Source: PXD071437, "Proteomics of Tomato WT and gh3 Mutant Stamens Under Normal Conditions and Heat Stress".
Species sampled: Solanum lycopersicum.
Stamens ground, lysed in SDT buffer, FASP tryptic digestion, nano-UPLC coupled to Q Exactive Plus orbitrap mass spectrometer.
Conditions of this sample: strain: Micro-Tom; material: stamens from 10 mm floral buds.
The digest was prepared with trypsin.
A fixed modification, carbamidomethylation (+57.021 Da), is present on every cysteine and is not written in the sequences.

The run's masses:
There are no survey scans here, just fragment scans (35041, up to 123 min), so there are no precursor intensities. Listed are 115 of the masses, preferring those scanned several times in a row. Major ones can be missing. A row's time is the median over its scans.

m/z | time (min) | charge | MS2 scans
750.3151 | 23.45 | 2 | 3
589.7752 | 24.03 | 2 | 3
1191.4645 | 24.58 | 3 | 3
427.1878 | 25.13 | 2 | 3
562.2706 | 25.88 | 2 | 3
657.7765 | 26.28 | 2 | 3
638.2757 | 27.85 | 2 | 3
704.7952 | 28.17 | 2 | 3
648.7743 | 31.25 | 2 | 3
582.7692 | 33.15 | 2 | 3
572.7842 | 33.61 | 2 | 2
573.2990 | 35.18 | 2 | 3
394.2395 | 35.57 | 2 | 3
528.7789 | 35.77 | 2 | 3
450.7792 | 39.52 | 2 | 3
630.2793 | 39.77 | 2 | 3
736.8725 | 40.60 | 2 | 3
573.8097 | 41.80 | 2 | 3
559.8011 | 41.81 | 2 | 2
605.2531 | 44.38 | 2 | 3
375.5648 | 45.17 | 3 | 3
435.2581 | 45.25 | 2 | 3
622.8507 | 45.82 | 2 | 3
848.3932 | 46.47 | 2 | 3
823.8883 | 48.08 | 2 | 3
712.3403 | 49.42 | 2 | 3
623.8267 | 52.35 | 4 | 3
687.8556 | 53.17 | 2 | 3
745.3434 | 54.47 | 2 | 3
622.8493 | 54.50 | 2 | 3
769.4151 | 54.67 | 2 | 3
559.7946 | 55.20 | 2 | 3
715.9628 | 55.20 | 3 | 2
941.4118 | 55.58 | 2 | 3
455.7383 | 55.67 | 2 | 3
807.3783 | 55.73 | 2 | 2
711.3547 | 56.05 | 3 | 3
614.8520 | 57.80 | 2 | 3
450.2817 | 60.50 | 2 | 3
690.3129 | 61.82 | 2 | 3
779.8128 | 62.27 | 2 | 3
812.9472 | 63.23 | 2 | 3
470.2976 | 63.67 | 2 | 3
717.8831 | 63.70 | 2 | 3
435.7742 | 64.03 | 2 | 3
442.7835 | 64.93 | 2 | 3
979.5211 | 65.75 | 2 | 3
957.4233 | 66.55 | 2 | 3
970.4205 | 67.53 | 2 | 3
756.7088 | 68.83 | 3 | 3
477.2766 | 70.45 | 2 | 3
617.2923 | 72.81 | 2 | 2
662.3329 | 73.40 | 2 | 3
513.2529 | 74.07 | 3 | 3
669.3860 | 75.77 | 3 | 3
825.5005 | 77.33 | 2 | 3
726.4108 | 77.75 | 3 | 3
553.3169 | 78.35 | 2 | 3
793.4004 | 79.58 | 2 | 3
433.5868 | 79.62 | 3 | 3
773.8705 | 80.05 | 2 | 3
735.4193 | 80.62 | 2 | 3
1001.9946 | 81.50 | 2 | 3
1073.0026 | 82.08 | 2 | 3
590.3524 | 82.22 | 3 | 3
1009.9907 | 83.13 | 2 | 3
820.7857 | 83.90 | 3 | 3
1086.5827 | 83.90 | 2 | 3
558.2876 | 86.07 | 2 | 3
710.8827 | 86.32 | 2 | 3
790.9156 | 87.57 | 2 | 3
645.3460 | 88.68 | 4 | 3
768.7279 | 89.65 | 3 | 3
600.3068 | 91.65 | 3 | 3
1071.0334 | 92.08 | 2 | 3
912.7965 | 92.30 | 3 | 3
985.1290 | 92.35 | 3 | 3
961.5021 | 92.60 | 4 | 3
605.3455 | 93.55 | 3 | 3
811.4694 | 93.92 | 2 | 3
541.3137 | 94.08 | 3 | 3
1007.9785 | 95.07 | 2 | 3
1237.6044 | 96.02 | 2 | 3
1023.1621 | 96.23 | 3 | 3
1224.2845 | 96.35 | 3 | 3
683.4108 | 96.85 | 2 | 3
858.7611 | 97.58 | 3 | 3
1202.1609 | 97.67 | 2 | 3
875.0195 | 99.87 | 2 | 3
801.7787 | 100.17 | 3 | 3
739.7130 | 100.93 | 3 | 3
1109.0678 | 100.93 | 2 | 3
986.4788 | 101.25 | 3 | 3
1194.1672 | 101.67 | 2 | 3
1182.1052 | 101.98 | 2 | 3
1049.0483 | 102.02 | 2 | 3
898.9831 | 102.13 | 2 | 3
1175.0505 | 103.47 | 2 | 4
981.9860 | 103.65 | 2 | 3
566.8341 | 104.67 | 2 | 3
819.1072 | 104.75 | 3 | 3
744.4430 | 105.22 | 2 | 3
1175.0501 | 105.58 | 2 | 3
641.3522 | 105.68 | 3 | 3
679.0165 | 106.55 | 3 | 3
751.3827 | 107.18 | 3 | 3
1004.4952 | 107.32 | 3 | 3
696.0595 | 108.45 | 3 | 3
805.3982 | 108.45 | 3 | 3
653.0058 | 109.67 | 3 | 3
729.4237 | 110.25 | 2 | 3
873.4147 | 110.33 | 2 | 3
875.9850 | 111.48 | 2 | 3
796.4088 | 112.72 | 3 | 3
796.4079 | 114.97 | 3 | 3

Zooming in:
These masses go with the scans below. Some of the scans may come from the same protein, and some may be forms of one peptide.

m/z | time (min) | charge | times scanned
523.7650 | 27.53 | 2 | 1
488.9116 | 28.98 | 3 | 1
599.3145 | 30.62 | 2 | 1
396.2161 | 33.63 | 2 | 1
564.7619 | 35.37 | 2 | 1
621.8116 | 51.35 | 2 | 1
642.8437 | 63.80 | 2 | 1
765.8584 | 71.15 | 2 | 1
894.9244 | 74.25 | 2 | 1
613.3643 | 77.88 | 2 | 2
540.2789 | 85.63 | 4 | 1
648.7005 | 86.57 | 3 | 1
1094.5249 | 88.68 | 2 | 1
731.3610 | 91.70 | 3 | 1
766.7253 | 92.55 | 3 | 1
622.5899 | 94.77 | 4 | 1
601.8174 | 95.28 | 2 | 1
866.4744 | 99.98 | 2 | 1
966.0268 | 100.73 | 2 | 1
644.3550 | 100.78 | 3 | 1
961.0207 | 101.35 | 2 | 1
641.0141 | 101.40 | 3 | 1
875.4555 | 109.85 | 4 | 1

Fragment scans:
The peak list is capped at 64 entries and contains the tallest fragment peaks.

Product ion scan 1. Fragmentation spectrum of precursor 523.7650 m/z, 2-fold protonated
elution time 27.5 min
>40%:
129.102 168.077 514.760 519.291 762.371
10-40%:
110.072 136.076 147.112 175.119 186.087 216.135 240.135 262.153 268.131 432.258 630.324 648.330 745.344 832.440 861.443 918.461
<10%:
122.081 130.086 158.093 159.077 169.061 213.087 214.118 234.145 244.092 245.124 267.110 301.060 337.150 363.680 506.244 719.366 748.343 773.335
Peak assignments:
mz,ion
175.119,y1 +R
262.153,y2 +S
432.258,y4 +GL
519.291,y5 +S
648.330,y6 +E
762.371,y7 +N
861.443,y8 +V
918.461,y9 +G
186.087,b2 +QG
245.124,y2-NH3
630.324,y6-H2O
745.344,y7-NH3
168.077,b2-H2O
169.061,b2-NH3
268.131,b3-NH3
158.093,a2
514.760,p-H2O 2+
214.118,internal VN
244.092,internal NE
Ranking:
* QGVNESGLSR (99%)
Source protein: Adenylosuccinate synthetase, chloroplastic (PURA, A0A3Q7IKN3)

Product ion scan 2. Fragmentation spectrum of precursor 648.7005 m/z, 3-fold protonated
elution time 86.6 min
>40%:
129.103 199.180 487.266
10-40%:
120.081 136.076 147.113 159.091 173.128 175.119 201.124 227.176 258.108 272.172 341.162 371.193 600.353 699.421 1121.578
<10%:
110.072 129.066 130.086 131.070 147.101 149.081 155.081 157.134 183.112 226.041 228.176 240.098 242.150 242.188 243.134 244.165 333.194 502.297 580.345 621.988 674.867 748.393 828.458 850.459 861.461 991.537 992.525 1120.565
Peak assignments:
mz,ion
147.113,y1 +K
333.194,y2 +W
487.266,y4 +PG
600.353,y5 +L
699.421,y6 +V
828.458,y7 +E
991.537,y8 +Y
1120.565,y9 +E
227.176,b2 +LL
129.103,y1-H2O
130.086,y1-NH3
850.459,y14-H2O 2+
199.180,a2
155.081,internal PG
240.098,internal EQ-H2O
242.150,internal QI
242.188,internal IK
243.134,internal LE
258.108,internal EQ
341.162,internal PGW
371.193,internal LEQ
136.076,immonium Y
159.091,immonium W
Ranking:
* LLEQIKVEYEVLPGWK (99%)
Source protein: Adenylosuccinate synthetase, chloroplastic (PURA, A0A3Q7IKN3)

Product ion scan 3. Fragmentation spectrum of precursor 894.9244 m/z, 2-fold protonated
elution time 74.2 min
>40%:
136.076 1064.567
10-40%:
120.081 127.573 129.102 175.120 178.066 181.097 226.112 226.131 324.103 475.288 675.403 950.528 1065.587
Peak assignments:
mz,ion
475.288,y4
675.403,y6 +SL
950.528,y9 +GFA
1064.567,y10 +N
324.103,b2 +YC
129.102,y1-H2O
120.081,immonium F
136.076,immonium Y
Ranking:
* YCCQINGFASLNLTK (90%)
Source protein: Adenylosuccinate synthetase, chloroplastic (PURA, A0A3Q7IKN3)

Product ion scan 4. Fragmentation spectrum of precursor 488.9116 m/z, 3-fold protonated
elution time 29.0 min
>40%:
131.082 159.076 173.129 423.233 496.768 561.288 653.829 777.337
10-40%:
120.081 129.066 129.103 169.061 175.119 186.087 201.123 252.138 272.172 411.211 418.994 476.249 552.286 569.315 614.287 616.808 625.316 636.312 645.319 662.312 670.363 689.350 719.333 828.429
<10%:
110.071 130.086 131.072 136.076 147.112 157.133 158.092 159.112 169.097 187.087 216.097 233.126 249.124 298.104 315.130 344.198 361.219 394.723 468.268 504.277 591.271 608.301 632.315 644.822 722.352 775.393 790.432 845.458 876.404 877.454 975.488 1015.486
Peak assignments:
mz,ion
175.119,y1 +R
272.172,y2 +P
344.198,y6 2+
394.723,y7 2+ +T
845.458,y8 +G
423.233,y8 2+
496.768,y9 2+ +F
561.288,y10 2+ +E
625.316,y11 2+ +Q
653.829,y12 2+ +G
689.350,y13 2+ +A
159.076,b2 +SA
216.097,b3 +G
158.092,y1-NH3
468.268,y4-NH3
569.315,y5-NH3
670.363,y6-NH3
828.429,y8-NH3
552.286,y10-H2O 2+
616.808,y11-NH3 2+
644.822,y12-H2O 2+
645.319,y12-NH3 2+
131.082,a2
129.066,internal AG
186.087,internal GQ
315.130,internal GQE
120.081,immonium F
Ranking:
* SAGQEFGTTTGRPR (99%)
Source protein: Adenylosuccinate synthetase, chloroplastic (PURA, A0A3Q7IKN3)

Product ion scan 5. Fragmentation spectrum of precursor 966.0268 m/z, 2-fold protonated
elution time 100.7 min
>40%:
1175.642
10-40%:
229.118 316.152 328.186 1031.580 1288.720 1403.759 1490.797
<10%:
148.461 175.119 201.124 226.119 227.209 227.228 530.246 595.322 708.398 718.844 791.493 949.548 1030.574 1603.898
Peak assignments:
mz,ion
175.119,y1 +R
595.322,y5
708.398,y6 +L
949.548,y8 +IQ
1175.642,y10 +PE
1288.720,y11 +L
1403.759,y12 +D
1490.797,y13 +S
1603.898,y14 +L
229.118,b2 +LD
328.186,b3 +V
201.124,a2
316.152,internal LSD
Ranking:
* LDVLSDLPEIQLGVTYR (99%)
Source protein: a variant or close relative of Adenylosuccinate synthetase, chloroplastic (PURA, A0A3Q7IKN3)

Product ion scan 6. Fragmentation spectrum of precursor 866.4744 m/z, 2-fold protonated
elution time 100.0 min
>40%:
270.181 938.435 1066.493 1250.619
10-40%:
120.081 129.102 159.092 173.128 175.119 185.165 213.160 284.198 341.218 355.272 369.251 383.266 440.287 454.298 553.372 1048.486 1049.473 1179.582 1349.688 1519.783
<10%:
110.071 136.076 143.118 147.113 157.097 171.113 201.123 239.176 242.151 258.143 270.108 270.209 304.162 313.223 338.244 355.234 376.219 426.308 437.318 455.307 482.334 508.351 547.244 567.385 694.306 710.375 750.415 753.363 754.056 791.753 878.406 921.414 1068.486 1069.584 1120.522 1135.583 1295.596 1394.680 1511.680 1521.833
Peak assignments:
mz,ion
175.119,y1 +R
304.162,y2 +E
547.244,y5 +GGE
938.435,y8 +PFF
1066.493,y9 +Q
1179.582,y10 +I
1250.619,y11 +A
1349.688,y12 +V
1519.783,y14 +GL
213.160,b2 +VI
270.181,b3 +G
383.266,b4 +L
482.334,b5 +V
553.372,b6 +A
921.414,y8-NH3
1048.486,y9-H2O
1049.473,y9-NH3
185.165,a2
355.272,a4
143.118,internal IG-CO
171.113,internal IG
242.151,internal IQ
284.198,internal IGL
341.218,internal GLVA
120.081,immonium F
Ranking:
* VIGLVAIQPFFGGEER (99%)
Source protein: Alpha/beta hydrolase fold-3 domain-containing protein (LOC101251935, A0A3Q7IH80)

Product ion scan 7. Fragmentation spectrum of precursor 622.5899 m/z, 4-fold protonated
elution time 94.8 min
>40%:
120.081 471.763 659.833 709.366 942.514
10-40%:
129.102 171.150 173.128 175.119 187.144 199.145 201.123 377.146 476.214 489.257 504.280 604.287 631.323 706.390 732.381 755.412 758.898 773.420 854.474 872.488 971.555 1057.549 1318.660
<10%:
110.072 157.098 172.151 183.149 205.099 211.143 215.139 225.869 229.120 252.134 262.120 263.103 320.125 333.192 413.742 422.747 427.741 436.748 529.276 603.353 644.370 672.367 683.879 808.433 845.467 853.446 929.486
Peak assignments:
mz,ion
175.119,y1 +R
489.257,y3 +WQ
604.287,y4 +D
732.381,y5 +K
845.467,y6 +L
942.514,y7 +P
471.763,y7 2+
1057.549,y8 +D
529.276,y8 2+
631.323,y10 2+ +GF
1318.660,y11 +G
659.833,y11 2+
709.366,y12 2+ +V
758.898,y13 2+ +V
808.433,y14 2+ +V
229.120,b2 +LD
504.280,b4 +KF
672.367,b6 +PA
773.420,b7 +T
872.488,b8 +V
436.748,b8 2+
971.555,b9 +V
755.412,b7-H2O
854.474,b8-H2O
427.741,b8-H2O 2+
201.123,a2
129.102,internal VG-CO
157.098,internal VG
171.150,internal VV-CO
183.149,internal PL-CO
199.145,internal VV
205.099,internal GF
211.143,internal PL
262.120,internal GGF
263.103,internal FD
320.125,internal GFD
377.146,internal GGFD
120.081,immonium F
Ranking:
* LDKFPATVVVVGGFDPLKDWQR (99%)
Source protein: Alpha/beta hydrolase fold-3 domain-containing protein (LOC101251935, A0A3Q7IH80)

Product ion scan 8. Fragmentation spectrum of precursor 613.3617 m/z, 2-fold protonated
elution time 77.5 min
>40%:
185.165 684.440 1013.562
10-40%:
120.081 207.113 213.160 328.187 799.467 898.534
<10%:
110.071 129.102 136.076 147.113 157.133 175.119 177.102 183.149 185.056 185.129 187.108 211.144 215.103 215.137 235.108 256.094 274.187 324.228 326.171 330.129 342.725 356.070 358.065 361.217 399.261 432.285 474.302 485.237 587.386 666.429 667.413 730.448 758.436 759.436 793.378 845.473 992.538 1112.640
Peak assignments:
mz,ion
175.119,y1 +R
274.187,y2 +V
361.217,y3 +S
474.302,y4 +I
587.386,y5 +L
684.440,y6 +P
342.725,y6 2+
799.467,y7 +D
898.534,y8 +V
1013.562,y9 +D
1112.640,y10 +V
213.160,b2 +LV
328.187,b3 +D
666.429,y6-H2O
667.413,y6-NH3
185.165,a2
183.149,internal PL-CO
187.108,internal SV
211.144,internal PL
215.103,internal VD
324.228,internal PLI
326.171,internal DPL
330.129,internal DVD
Ranking:
* LVDVDPLISVR (99%)
Source protein: Alpha/beta hydrolase fold-3 domain-containing protein (LOC101251935, A0A3Q7IH80)
Probably co-isolated: SFFDANLALTK (2+), giving y1 147.113, b2 235.108, y4 432.285, y7 730.448, y8 845.473, y9 992.538

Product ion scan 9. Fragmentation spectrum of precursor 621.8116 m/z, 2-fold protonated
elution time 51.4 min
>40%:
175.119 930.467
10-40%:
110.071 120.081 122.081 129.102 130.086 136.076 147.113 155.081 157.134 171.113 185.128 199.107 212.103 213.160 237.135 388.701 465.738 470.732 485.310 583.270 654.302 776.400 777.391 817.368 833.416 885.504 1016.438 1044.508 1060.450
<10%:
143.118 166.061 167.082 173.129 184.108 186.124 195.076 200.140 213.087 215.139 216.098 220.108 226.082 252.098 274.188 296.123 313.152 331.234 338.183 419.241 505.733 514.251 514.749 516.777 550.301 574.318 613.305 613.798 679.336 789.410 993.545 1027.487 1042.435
Peak assignments:
mz,ion
175.119,y1 +R
550.301,y4 +FID
679.336,y5 +E
776.400,y6 +P
388.701,y6 2+
833.416,y7 +G
930.467,y8 +P
465.738,y8 2+
1044.508,y9 +N
199.107,b2 +TP
313.152,b3 +N
1027.487,y9-NH3
514.251,y9-NH3 2+
296.123,b3-NH3
171.113,a2
613.305,p-NH3 2+
155.081,internal PG
184.108,internal PN-CO
212.103,internal PN
120.081,immonium F
514.749,y9-NH3 2+ isotope
Ranking:
* TPNPGPEFIDR (99%)
Source protein: Lipocalin/cytosolic fatty-acid binding domain-containing protein (LOC101260607, A0A3Q7J1C7)

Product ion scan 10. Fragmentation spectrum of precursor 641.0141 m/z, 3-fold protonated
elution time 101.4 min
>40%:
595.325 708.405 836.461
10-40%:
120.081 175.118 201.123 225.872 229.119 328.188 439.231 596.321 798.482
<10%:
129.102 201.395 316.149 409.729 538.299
Peak assignments:
mz,ion
175.118,y1 +R
439.231,y3 +TY
538.299,y4 +V
595.325,y5 +G
708.405,y6 +L
836.461,y7 +Q
229.119,b2 +LD
328.188,b3 +V
409.729,y7-H2O 2+
201.123,a2
316.149,internal LSD
Ranking:
* LDVLSDLSEIQLGVTYR (99%)
Source protein: Adenylosuccinate synthetase, chloroplastic (PURA, A0A3Q7IKN3)

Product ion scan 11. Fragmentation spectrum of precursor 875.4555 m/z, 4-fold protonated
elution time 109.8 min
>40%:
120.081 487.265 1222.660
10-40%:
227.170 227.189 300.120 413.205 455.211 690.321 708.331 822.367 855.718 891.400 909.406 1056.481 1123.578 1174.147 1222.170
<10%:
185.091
Peak assignments:
mz,ion
487.265,y4
1222.170,y21 2+
708.331,b7
822.367,b8 +N
909.406,b9 +S
455.211,b9 2+
1056.481,b10 +F
690.321,b7-H2O
891.400,b9-H2O
185.091,internal PS
300.120,internal PSD
413.205,internal PSDL
120.081,immonium F
Ranking:
* HPDGSTLNSFPSDLSLLEQIKVEYEVLPGWK (60%)
* anything else (40%)
Source protein: Adenylosuccinate synthetase, chloroplastic (PURA, A0A3Q7IKN3), if the peptide is right

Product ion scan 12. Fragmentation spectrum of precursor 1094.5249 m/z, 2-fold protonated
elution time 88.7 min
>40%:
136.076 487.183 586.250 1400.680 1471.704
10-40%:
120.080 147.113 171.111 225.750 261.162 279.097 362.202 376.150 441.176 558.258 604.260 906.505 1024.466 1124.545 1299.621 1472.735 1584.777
Peak assignments:
mz,ion
147.113,y1 +K
362.202,y4 +SGA
906.505,y9
1299.621,y12 +DYD
1400.680,y13 +T
1471.704,y14 +A
1584.777,y15 +I
604.260,b5
487.183,b4-H2O
586.250,b5-H2O
279.097,internal YD
376.150,internal PYD
120.080,immonium F
136.076,immonium Y
Ranking:
* EPYDVIATDYDNFALVSGAK (90%)
Source protein: Lipocalin/cytosolic fatty-acid binding domain-containing protein (LOC101260607, A0A3Q7J1C7)

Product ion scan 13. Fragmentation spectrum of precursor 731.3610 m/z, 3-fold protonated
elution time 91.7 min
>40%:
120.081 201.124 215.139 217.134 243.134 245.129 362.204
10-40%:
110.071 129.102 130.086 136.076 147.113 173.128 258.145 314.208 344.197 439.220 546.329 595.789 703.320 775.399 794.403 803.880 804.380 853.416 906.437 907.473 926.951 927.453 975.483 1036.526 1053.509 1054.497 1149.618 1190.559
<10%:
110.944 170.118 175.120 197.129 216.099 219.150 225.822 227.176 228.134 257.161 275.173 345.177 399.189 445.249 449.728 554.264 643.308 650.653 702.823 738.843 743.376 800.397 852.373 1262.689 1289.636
Peak assignments:
mz,ion
147.113,y1 +K
275.173,y2 +Q
362.204,y3 +S
546.329,y5 +AI
775.399,y7 +ND
906.437,y8 +M
1053.509,y9 +F
1190.559,y10 +H
595.789,y10 2+
1289.636,y11 +V
803.880,y14 2+ +TDT
853.416,y15 2+ +V
926.951,y16 2+ +F
975.483,y17 2+ +P
650.653,y17 3+
243.134,b2 +LE
129.102,y1-H2O
130.086,y1-NH3
257.161,y2-H2O
258.145,y2-NH3
344.197,y3-H2O
345.177,y3-NH3
215.139,a2
216.099,internal SQ
217.134,internal PF-CO
245.129,internal PF
445.249,internal PFVT
110.071,immonium H
120.081,immonium F
804.380,y14 2+ isotope
927.453,y16 2+ isotope
Ranking:
* LEPFVTDTVHFMNDAISQK (99%)
Source protein: Adenylosuccinate synthetase, chloroplastic (PURA, A0A3Q7IKN3)
Probably co-isolated: SLLLELQNIYEK (2+), giving b2 201.124, b3 314.208, y3 439.220, y6 794.403, y9 1149.618

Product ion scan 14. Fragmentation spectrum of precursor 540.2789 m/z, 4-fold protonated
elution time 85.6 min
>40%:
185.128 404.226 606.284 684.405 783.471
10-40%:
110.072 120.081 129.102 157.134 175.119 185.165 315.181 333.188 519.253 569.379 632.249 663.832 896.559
Peak assignments:
mz,ion
175.119,y1 +R
333.188,y3 +AS
404.226,y4 +A
519.253,y5 +D
606.284,y6 +S
632.249,b5
663.832,b11 2+
315.181,y3-H2O
110.072,immonium H
120.081,immonium F
Ranking:
* HMDTFPQKLDLLLSDAASR (90%)
Source protein: Adenylosuccinate synthetase, chloroplastic (PURA, A0A3Q7IKN3)

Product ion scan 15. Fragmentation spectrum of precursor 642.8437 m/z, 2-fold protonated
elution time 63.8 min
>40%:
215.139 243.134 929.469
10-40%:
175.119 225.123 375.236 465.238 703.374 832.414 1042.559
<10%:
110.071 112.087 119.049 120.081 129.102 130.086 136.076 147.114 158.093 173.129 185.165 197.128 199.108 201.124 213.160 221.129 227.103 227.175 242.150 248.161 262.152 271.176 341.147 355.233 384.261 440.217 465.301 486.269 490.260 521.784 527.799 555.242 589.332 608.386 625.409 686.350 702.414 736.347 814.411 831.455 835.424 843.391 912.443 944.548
Peak assignments:
mz,ion
175.119,y1 +R
262.152,y2 +S
375.236,y3 +L
490.260,y4 +D
589.332,y5 +V
703.374,y6 +N
832.414,y7 +E
929.469,y8 +P
465.238,y8 2+
1042.559,y9 +L
521.784,y9 2+
243.134,b2 +EL
158.093,y1-NH3
686.350,y6-NH3
814.411,y7-H2O
912.443,y8-NH3
225.123,b2-H2O
215.139,a2
173.129,internal LS-CO
199.108,internal PE-CO
201.124,internal LS
227.103,internal PE
227.175,internal LL
341.147,internal PEN
440.217,internal PENV
555.242,internal PENVD
112.087,immonium R-NH3
Ranking:
* ELLPENVDLSR (99%)
Source protein: Alpha/beta hydrolase fold-3 domain-containing protein (LOC101251935, A0A3Q7IH80)

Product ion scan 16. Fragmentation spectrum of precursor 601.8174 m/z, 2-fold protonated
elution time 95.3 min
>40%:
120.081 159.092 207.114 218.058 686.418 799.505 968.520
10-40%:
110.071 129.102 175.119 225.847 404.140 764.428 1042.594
Peak assignments:
mz,ion
175.119,y1 +R
686.418,y6
799.505,y7 +L
1042.594,y9 +GW
218.058,b2 +CG
404.140,b3 +W
159.092,immonium W
Ranking:
* CGWLDIVALR (90%)
Source protein: Adenylosuccinate synthetase, chloroplastic (PURA, A0A3Q7IKN3)

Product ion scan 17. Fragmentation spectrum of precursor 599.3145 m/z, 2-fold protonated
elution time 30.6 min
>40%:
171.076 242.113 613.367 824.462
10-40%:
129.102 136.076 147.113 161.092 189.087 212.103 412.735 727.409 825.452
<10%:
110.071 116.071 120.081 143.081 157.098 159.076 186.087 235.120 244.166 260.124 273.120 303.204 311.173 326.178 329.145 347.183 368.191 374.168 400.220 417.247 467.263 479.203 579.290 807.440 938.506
Peak assignments:
mz,ion
147.113,y1 +K
303.204,y3 +GV
417.247,y4 +N
613.367,y6 +PV
727.409,y7 +N
824.462,y8 +P
412.735,y8 2+
938.506,y9 +N
189.087,b2 +TS
260.124,b3 +A
374.168,b4 +N
129.102,y1-H2O
400.220,y4-NH3
807.440,y8-NH3
171.076,b2-H2O
242.113,b3-H2O
161.092,a2
157.098,internal GV
159.076,internal SA
186.087,internal AN
212.103,internal NP
273.120,internal SAN
311.173,internal NPV
368.191,internal PVNG
467.263,internal PVNGV
579.290,internal PNPVNG
Ranking:
* TSANPNPVNGVK (99%)
Source protein: Alpha/beta hydrolase fold-3 domain-containing protein (LOC101251935, A0A3Q7IH80)

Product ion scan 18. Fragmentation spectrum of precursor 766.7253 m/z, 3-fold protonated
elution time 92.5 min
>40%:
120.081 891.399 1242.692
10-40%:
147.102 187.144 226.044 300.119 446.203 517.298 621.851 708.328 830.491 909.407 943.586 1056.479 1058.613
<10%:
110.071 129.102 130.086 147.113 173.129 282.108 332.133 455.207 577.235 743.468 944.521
Peak assignments:
mz,ion
147.113,y1 +K
517.298,y4 +EQI
743.468,y6 +LL
830.491,y7 +S
943.586,y8 +L
1058.613,y9 +D
1242.692,y11 +PS
621.851,y11 2+
708.328,b7
909.407,b9 +NS
455.207,b9 2+
1056.479,b10 +F
129.102,y1-H2O
130.086,y1-NH3
332.133,b3-H2O
577.235,b6-H2O
891.399,b9-H2O
446.203,b9-H2O 2+
282.108,internal PSD-H2O
300.119,internal PSD
110.071,immonium H
120.081,immonium F
Ranking:
* HPDGSTLNSFPSDLSLLEQIK (90%)
Source protein: Adenylosuccinate synthetase, chloroplastic (PURA, A0A3Q7IKN3)

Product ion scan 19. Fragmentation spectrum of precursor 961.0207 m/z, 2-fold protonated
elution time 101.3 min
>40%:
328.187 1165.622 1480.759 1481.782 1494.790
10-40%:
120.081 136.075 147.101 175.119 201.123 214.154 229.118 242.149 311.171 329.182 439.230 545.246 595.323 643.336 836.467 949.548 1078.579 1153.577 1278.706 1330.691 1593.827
Same neutral mass as scan 10, in a different charge state and at about the same time. The peaks in common include scan 10's b2, b3, y1, y3, y5 and y7.
Peak assignments:
mz,ion
175.119,y1 +R
439.230,y3 +TY
595.323,y5 +GV
836.467,y7 +QL
949.548,y8 +I
1165.622,y10 +SE
1278.706,y11 +L
1480.759,y13 +SD
229.118,b2 +LD
328.187,b3 +V
643.336,b6 +LSD
201.123,a2
214.154,internal IQ-CO
242.149,internal IQ
136.075,immonium Y
Ranking:
* LDVLSDLSEIQLGVTYR (99%)
Source protein: Adenylosuccinate synthetase, chloroplastic (PURA, A0A3Q7IKN3)

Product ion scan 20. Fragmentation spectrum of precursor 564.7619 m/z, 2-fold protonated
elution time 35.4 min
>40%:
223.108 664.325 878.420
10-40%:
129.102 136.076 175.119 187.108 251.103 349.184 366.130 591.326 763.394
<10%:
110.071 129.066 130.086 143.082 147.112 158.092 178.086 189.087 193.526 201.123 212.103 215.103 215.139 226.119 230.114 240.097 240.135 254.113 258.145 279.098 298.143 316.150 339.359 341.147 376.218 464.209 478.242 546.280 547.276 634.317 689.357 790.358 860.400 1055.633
Peak assignments:
mz,ion
175.119,y1 +R
349.184,y3 +SS
464.209,y4 +D
664.325,y6 +TV
763.394,y7 +V
878.420,y8 +D
251.103,b2 +SY
366.130,b3 +D
158.092,y1-NH3
223.108,a2
187.108,internal DV-CO
201.123,internal VT
215.103,internal DV
279.098,internal YD
316.150,internal DVT
136.076,immonium Y
Ranking:
* SYDVTVDSSR (99%)
Source protein: Alpha/beta hydrolase fold-3 domain-containing protein (LOC101251935, A0A3Q7IH80)

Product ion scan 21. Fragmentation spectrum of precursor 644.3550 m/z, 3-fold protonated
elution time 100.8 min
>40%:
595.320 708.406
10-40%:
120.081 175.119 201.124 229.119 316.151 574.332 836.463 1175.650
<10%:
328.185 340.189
The same neutral mass as scan 5, at another charge and at about the same time. Shared peaks include scan 5's b2, b3, y1, y5, y6 and y10.
Peak assignments:
mz,ion
175.119,y1 +R
595.320,y5
708.406,y6 +L
836.463,y7 +Q
1175.650,y10 +PEI
229.119,b2 +LD
328.185,b3 +V
201.124,a2
316.151,internal LSD
340.189,internal LPE
Ranking:
* LDVLSDLPEIQLGVTYR (90%)
Source protein: a variant or close relative of Adenylosuccinate synthetase, chloroplastic (PURA, A0A3Q7IKN3)

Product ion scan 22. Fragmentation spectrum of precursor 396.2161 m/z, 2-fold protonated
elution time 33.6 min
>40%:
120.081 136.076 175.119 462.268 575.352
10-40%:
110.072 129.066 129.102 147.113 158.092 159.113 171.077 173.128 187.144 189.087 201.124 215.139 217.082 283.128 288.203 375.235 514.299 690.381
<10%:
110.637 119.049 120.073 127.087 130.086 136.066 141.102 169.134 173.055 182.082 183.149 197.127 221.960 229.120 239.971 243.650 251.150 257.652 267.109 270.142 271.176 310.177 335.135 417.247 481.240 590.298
Peak assignments:
mz,ion
175.119,y1 +R
288.203,y2 +I
375.235,y3 +S
462.268,y4 +S
575.352,y5 +I
690.381,y6 +D
217.082,b2 +TD
158.092,y1-NH3
271.176,y2-NH3
189.087,a2
Ranking:
* TDISSIR (99%)
Source protein: Adenylosuccinate synthetase, chloroplastic (PURA, A0A3Q7IKN3)

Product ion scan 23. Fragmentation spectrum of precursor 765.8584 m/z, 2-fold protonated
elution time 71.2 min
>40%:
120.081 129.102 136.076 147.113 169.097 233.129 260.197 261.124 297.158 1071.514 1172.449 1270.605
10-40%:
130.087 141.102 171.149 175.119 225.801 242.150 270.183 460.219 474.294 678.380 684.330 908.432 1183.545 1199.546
Peak assignments:
mz,ion
147.113,y1 +K
260.197,y2 +L
474.294,y4 +DV
678.380,y6 +GF
908.432,y8 +DD
1071.514,y9 +Y
1199.546,y10 +Q
1270.605,y11 +A
684.330,y12 2+ +P
261.124,b2 +YP
460.219,b4 +AQ
1172.449,b10
129.102,y1-H2O
130.087,y1-NH3
233.129,a2
141.102,internal PA-CO
169.097,internal PA
297.158,internal PAQ
120.081,immonium F
136.076,immonium Y
Ranking:
* YPAQYDDGFDVLK (99%)
Source protein: Alpha/beta hydrolase fold-3 domain-containing protein (LOC101251935, A0A3Q7IH80)

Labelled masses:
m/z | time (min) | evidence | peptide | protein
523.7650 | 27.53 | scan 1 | QGVNESGLSR | PURA
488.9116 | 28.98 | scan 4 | SAGQEFGTTTGRPR | PURA
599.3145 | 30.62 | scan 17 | TSANPNPVNGVK | Alpha/beta hydrolase fold-3 domain-containing protein (A0A3Q7IH80)
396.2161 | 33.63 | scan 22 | TDISSIR | PURA
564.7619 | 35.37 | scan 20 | SYDVTVDSSR | Alpha/beta hydrolase fold-3 domain-containing protein (A0A3Q7IH80)
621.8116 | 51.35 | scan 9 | TPNPGPEFIDR | Lipocalin/cytosolic fatty-acid binding domain-containing protein (A0A3Q7J1C7)
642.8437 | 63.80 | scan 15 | ELLPENVDLSR | Alpha/beta hydrolase fold-3 domain-containing protein (A0A3Q7IH80)
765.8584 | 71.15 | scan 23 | YPAQYDDGFDVLK | Alpha/beta hydrolase fold-3 domain-containing protein (A0A3Q7IH80)
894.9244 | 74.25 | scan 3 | YCCQINGFASLNLTK | PURA
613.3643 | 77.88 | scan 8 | LVDVDPLISVR | Alpha/beta hydrolase fold-3 domain-containing protein (A0A3Q7IH80)
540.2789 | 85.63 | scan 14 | HMDTFPQKLDLLLSDAASR | PURA
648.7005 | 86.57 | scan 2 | LLEQIKVEYEVLPGWK | PURA
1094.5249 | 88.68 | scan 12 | EPYDVIATDYDNFALVSGAK | Lipocalin/cytosolic fatty-acid binding domain-containing protein (A0A3Q7J1C7)
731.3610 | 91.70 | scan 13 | LEPFVTDTVHFMNDAISQK | PURA
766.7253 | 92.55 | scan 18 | HPDGSTLNSFPSDLSLLEQIK | PURA
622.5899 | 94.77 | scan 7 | LDKFPATVVVVGGFDPLKDWQR | Alpha/beta hydrolase fold-3 domain-containing protein (A0A3Q7IH80)
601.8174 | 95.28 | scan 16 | CGWLDIVALR | PURA
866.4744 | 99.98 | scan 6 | VIGLVAIQPFFGGEER | Alpha/beta hydrolase fold-3 domain-containing protein (A0A3Q7IH80)
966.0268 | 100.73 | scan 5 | LDVLSDLPEIQLGVTYR | a variant or close relative of PURA
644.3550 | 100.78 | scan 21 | LDVLSDLPEIQLGVTYR | a variant or close relative of PURA
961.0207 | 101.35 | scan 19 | LDVLSDLSEIQLGVTYR | PURA
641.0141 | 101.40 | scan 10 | LDVLSDLSEIQLGVTYR | PURA
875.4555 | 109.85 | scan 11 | HPDGSTLNSFPSDLSLLEQIKVEYEVLPGWK (uncertain) | PURA, if the peptide is right

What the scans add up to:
- Scans 1, 2, 3, 4, 5, 10, 13, 14, 16, 18, 19, 21 and 22: 11 peptides of Adenylosuccinate synthetase, chloroplastic (PURA, A0A3Q7IKN3) or of its close relatives. Scan 11 may belong here too.
- Scans 6, 7, 8, 15, 17, 20 and 23: 7 peptides of Alpha/beta hydrolase fold-3 domain-containing protein (LOC101251935, A0A3Q7IH80). These scans cover residues 49-70, 139-151, 160-170, 202-217, 224-234 and 270-291 of its 346 residues.
- Scans 9 and 12: 2 peptides of Lipocalin/cytosolic fatty-acid binding domain-containing protein (LOC101260607, A0A3Q7J1C7). These scans cover residues 216-235 and 246-256 of its 333 residues.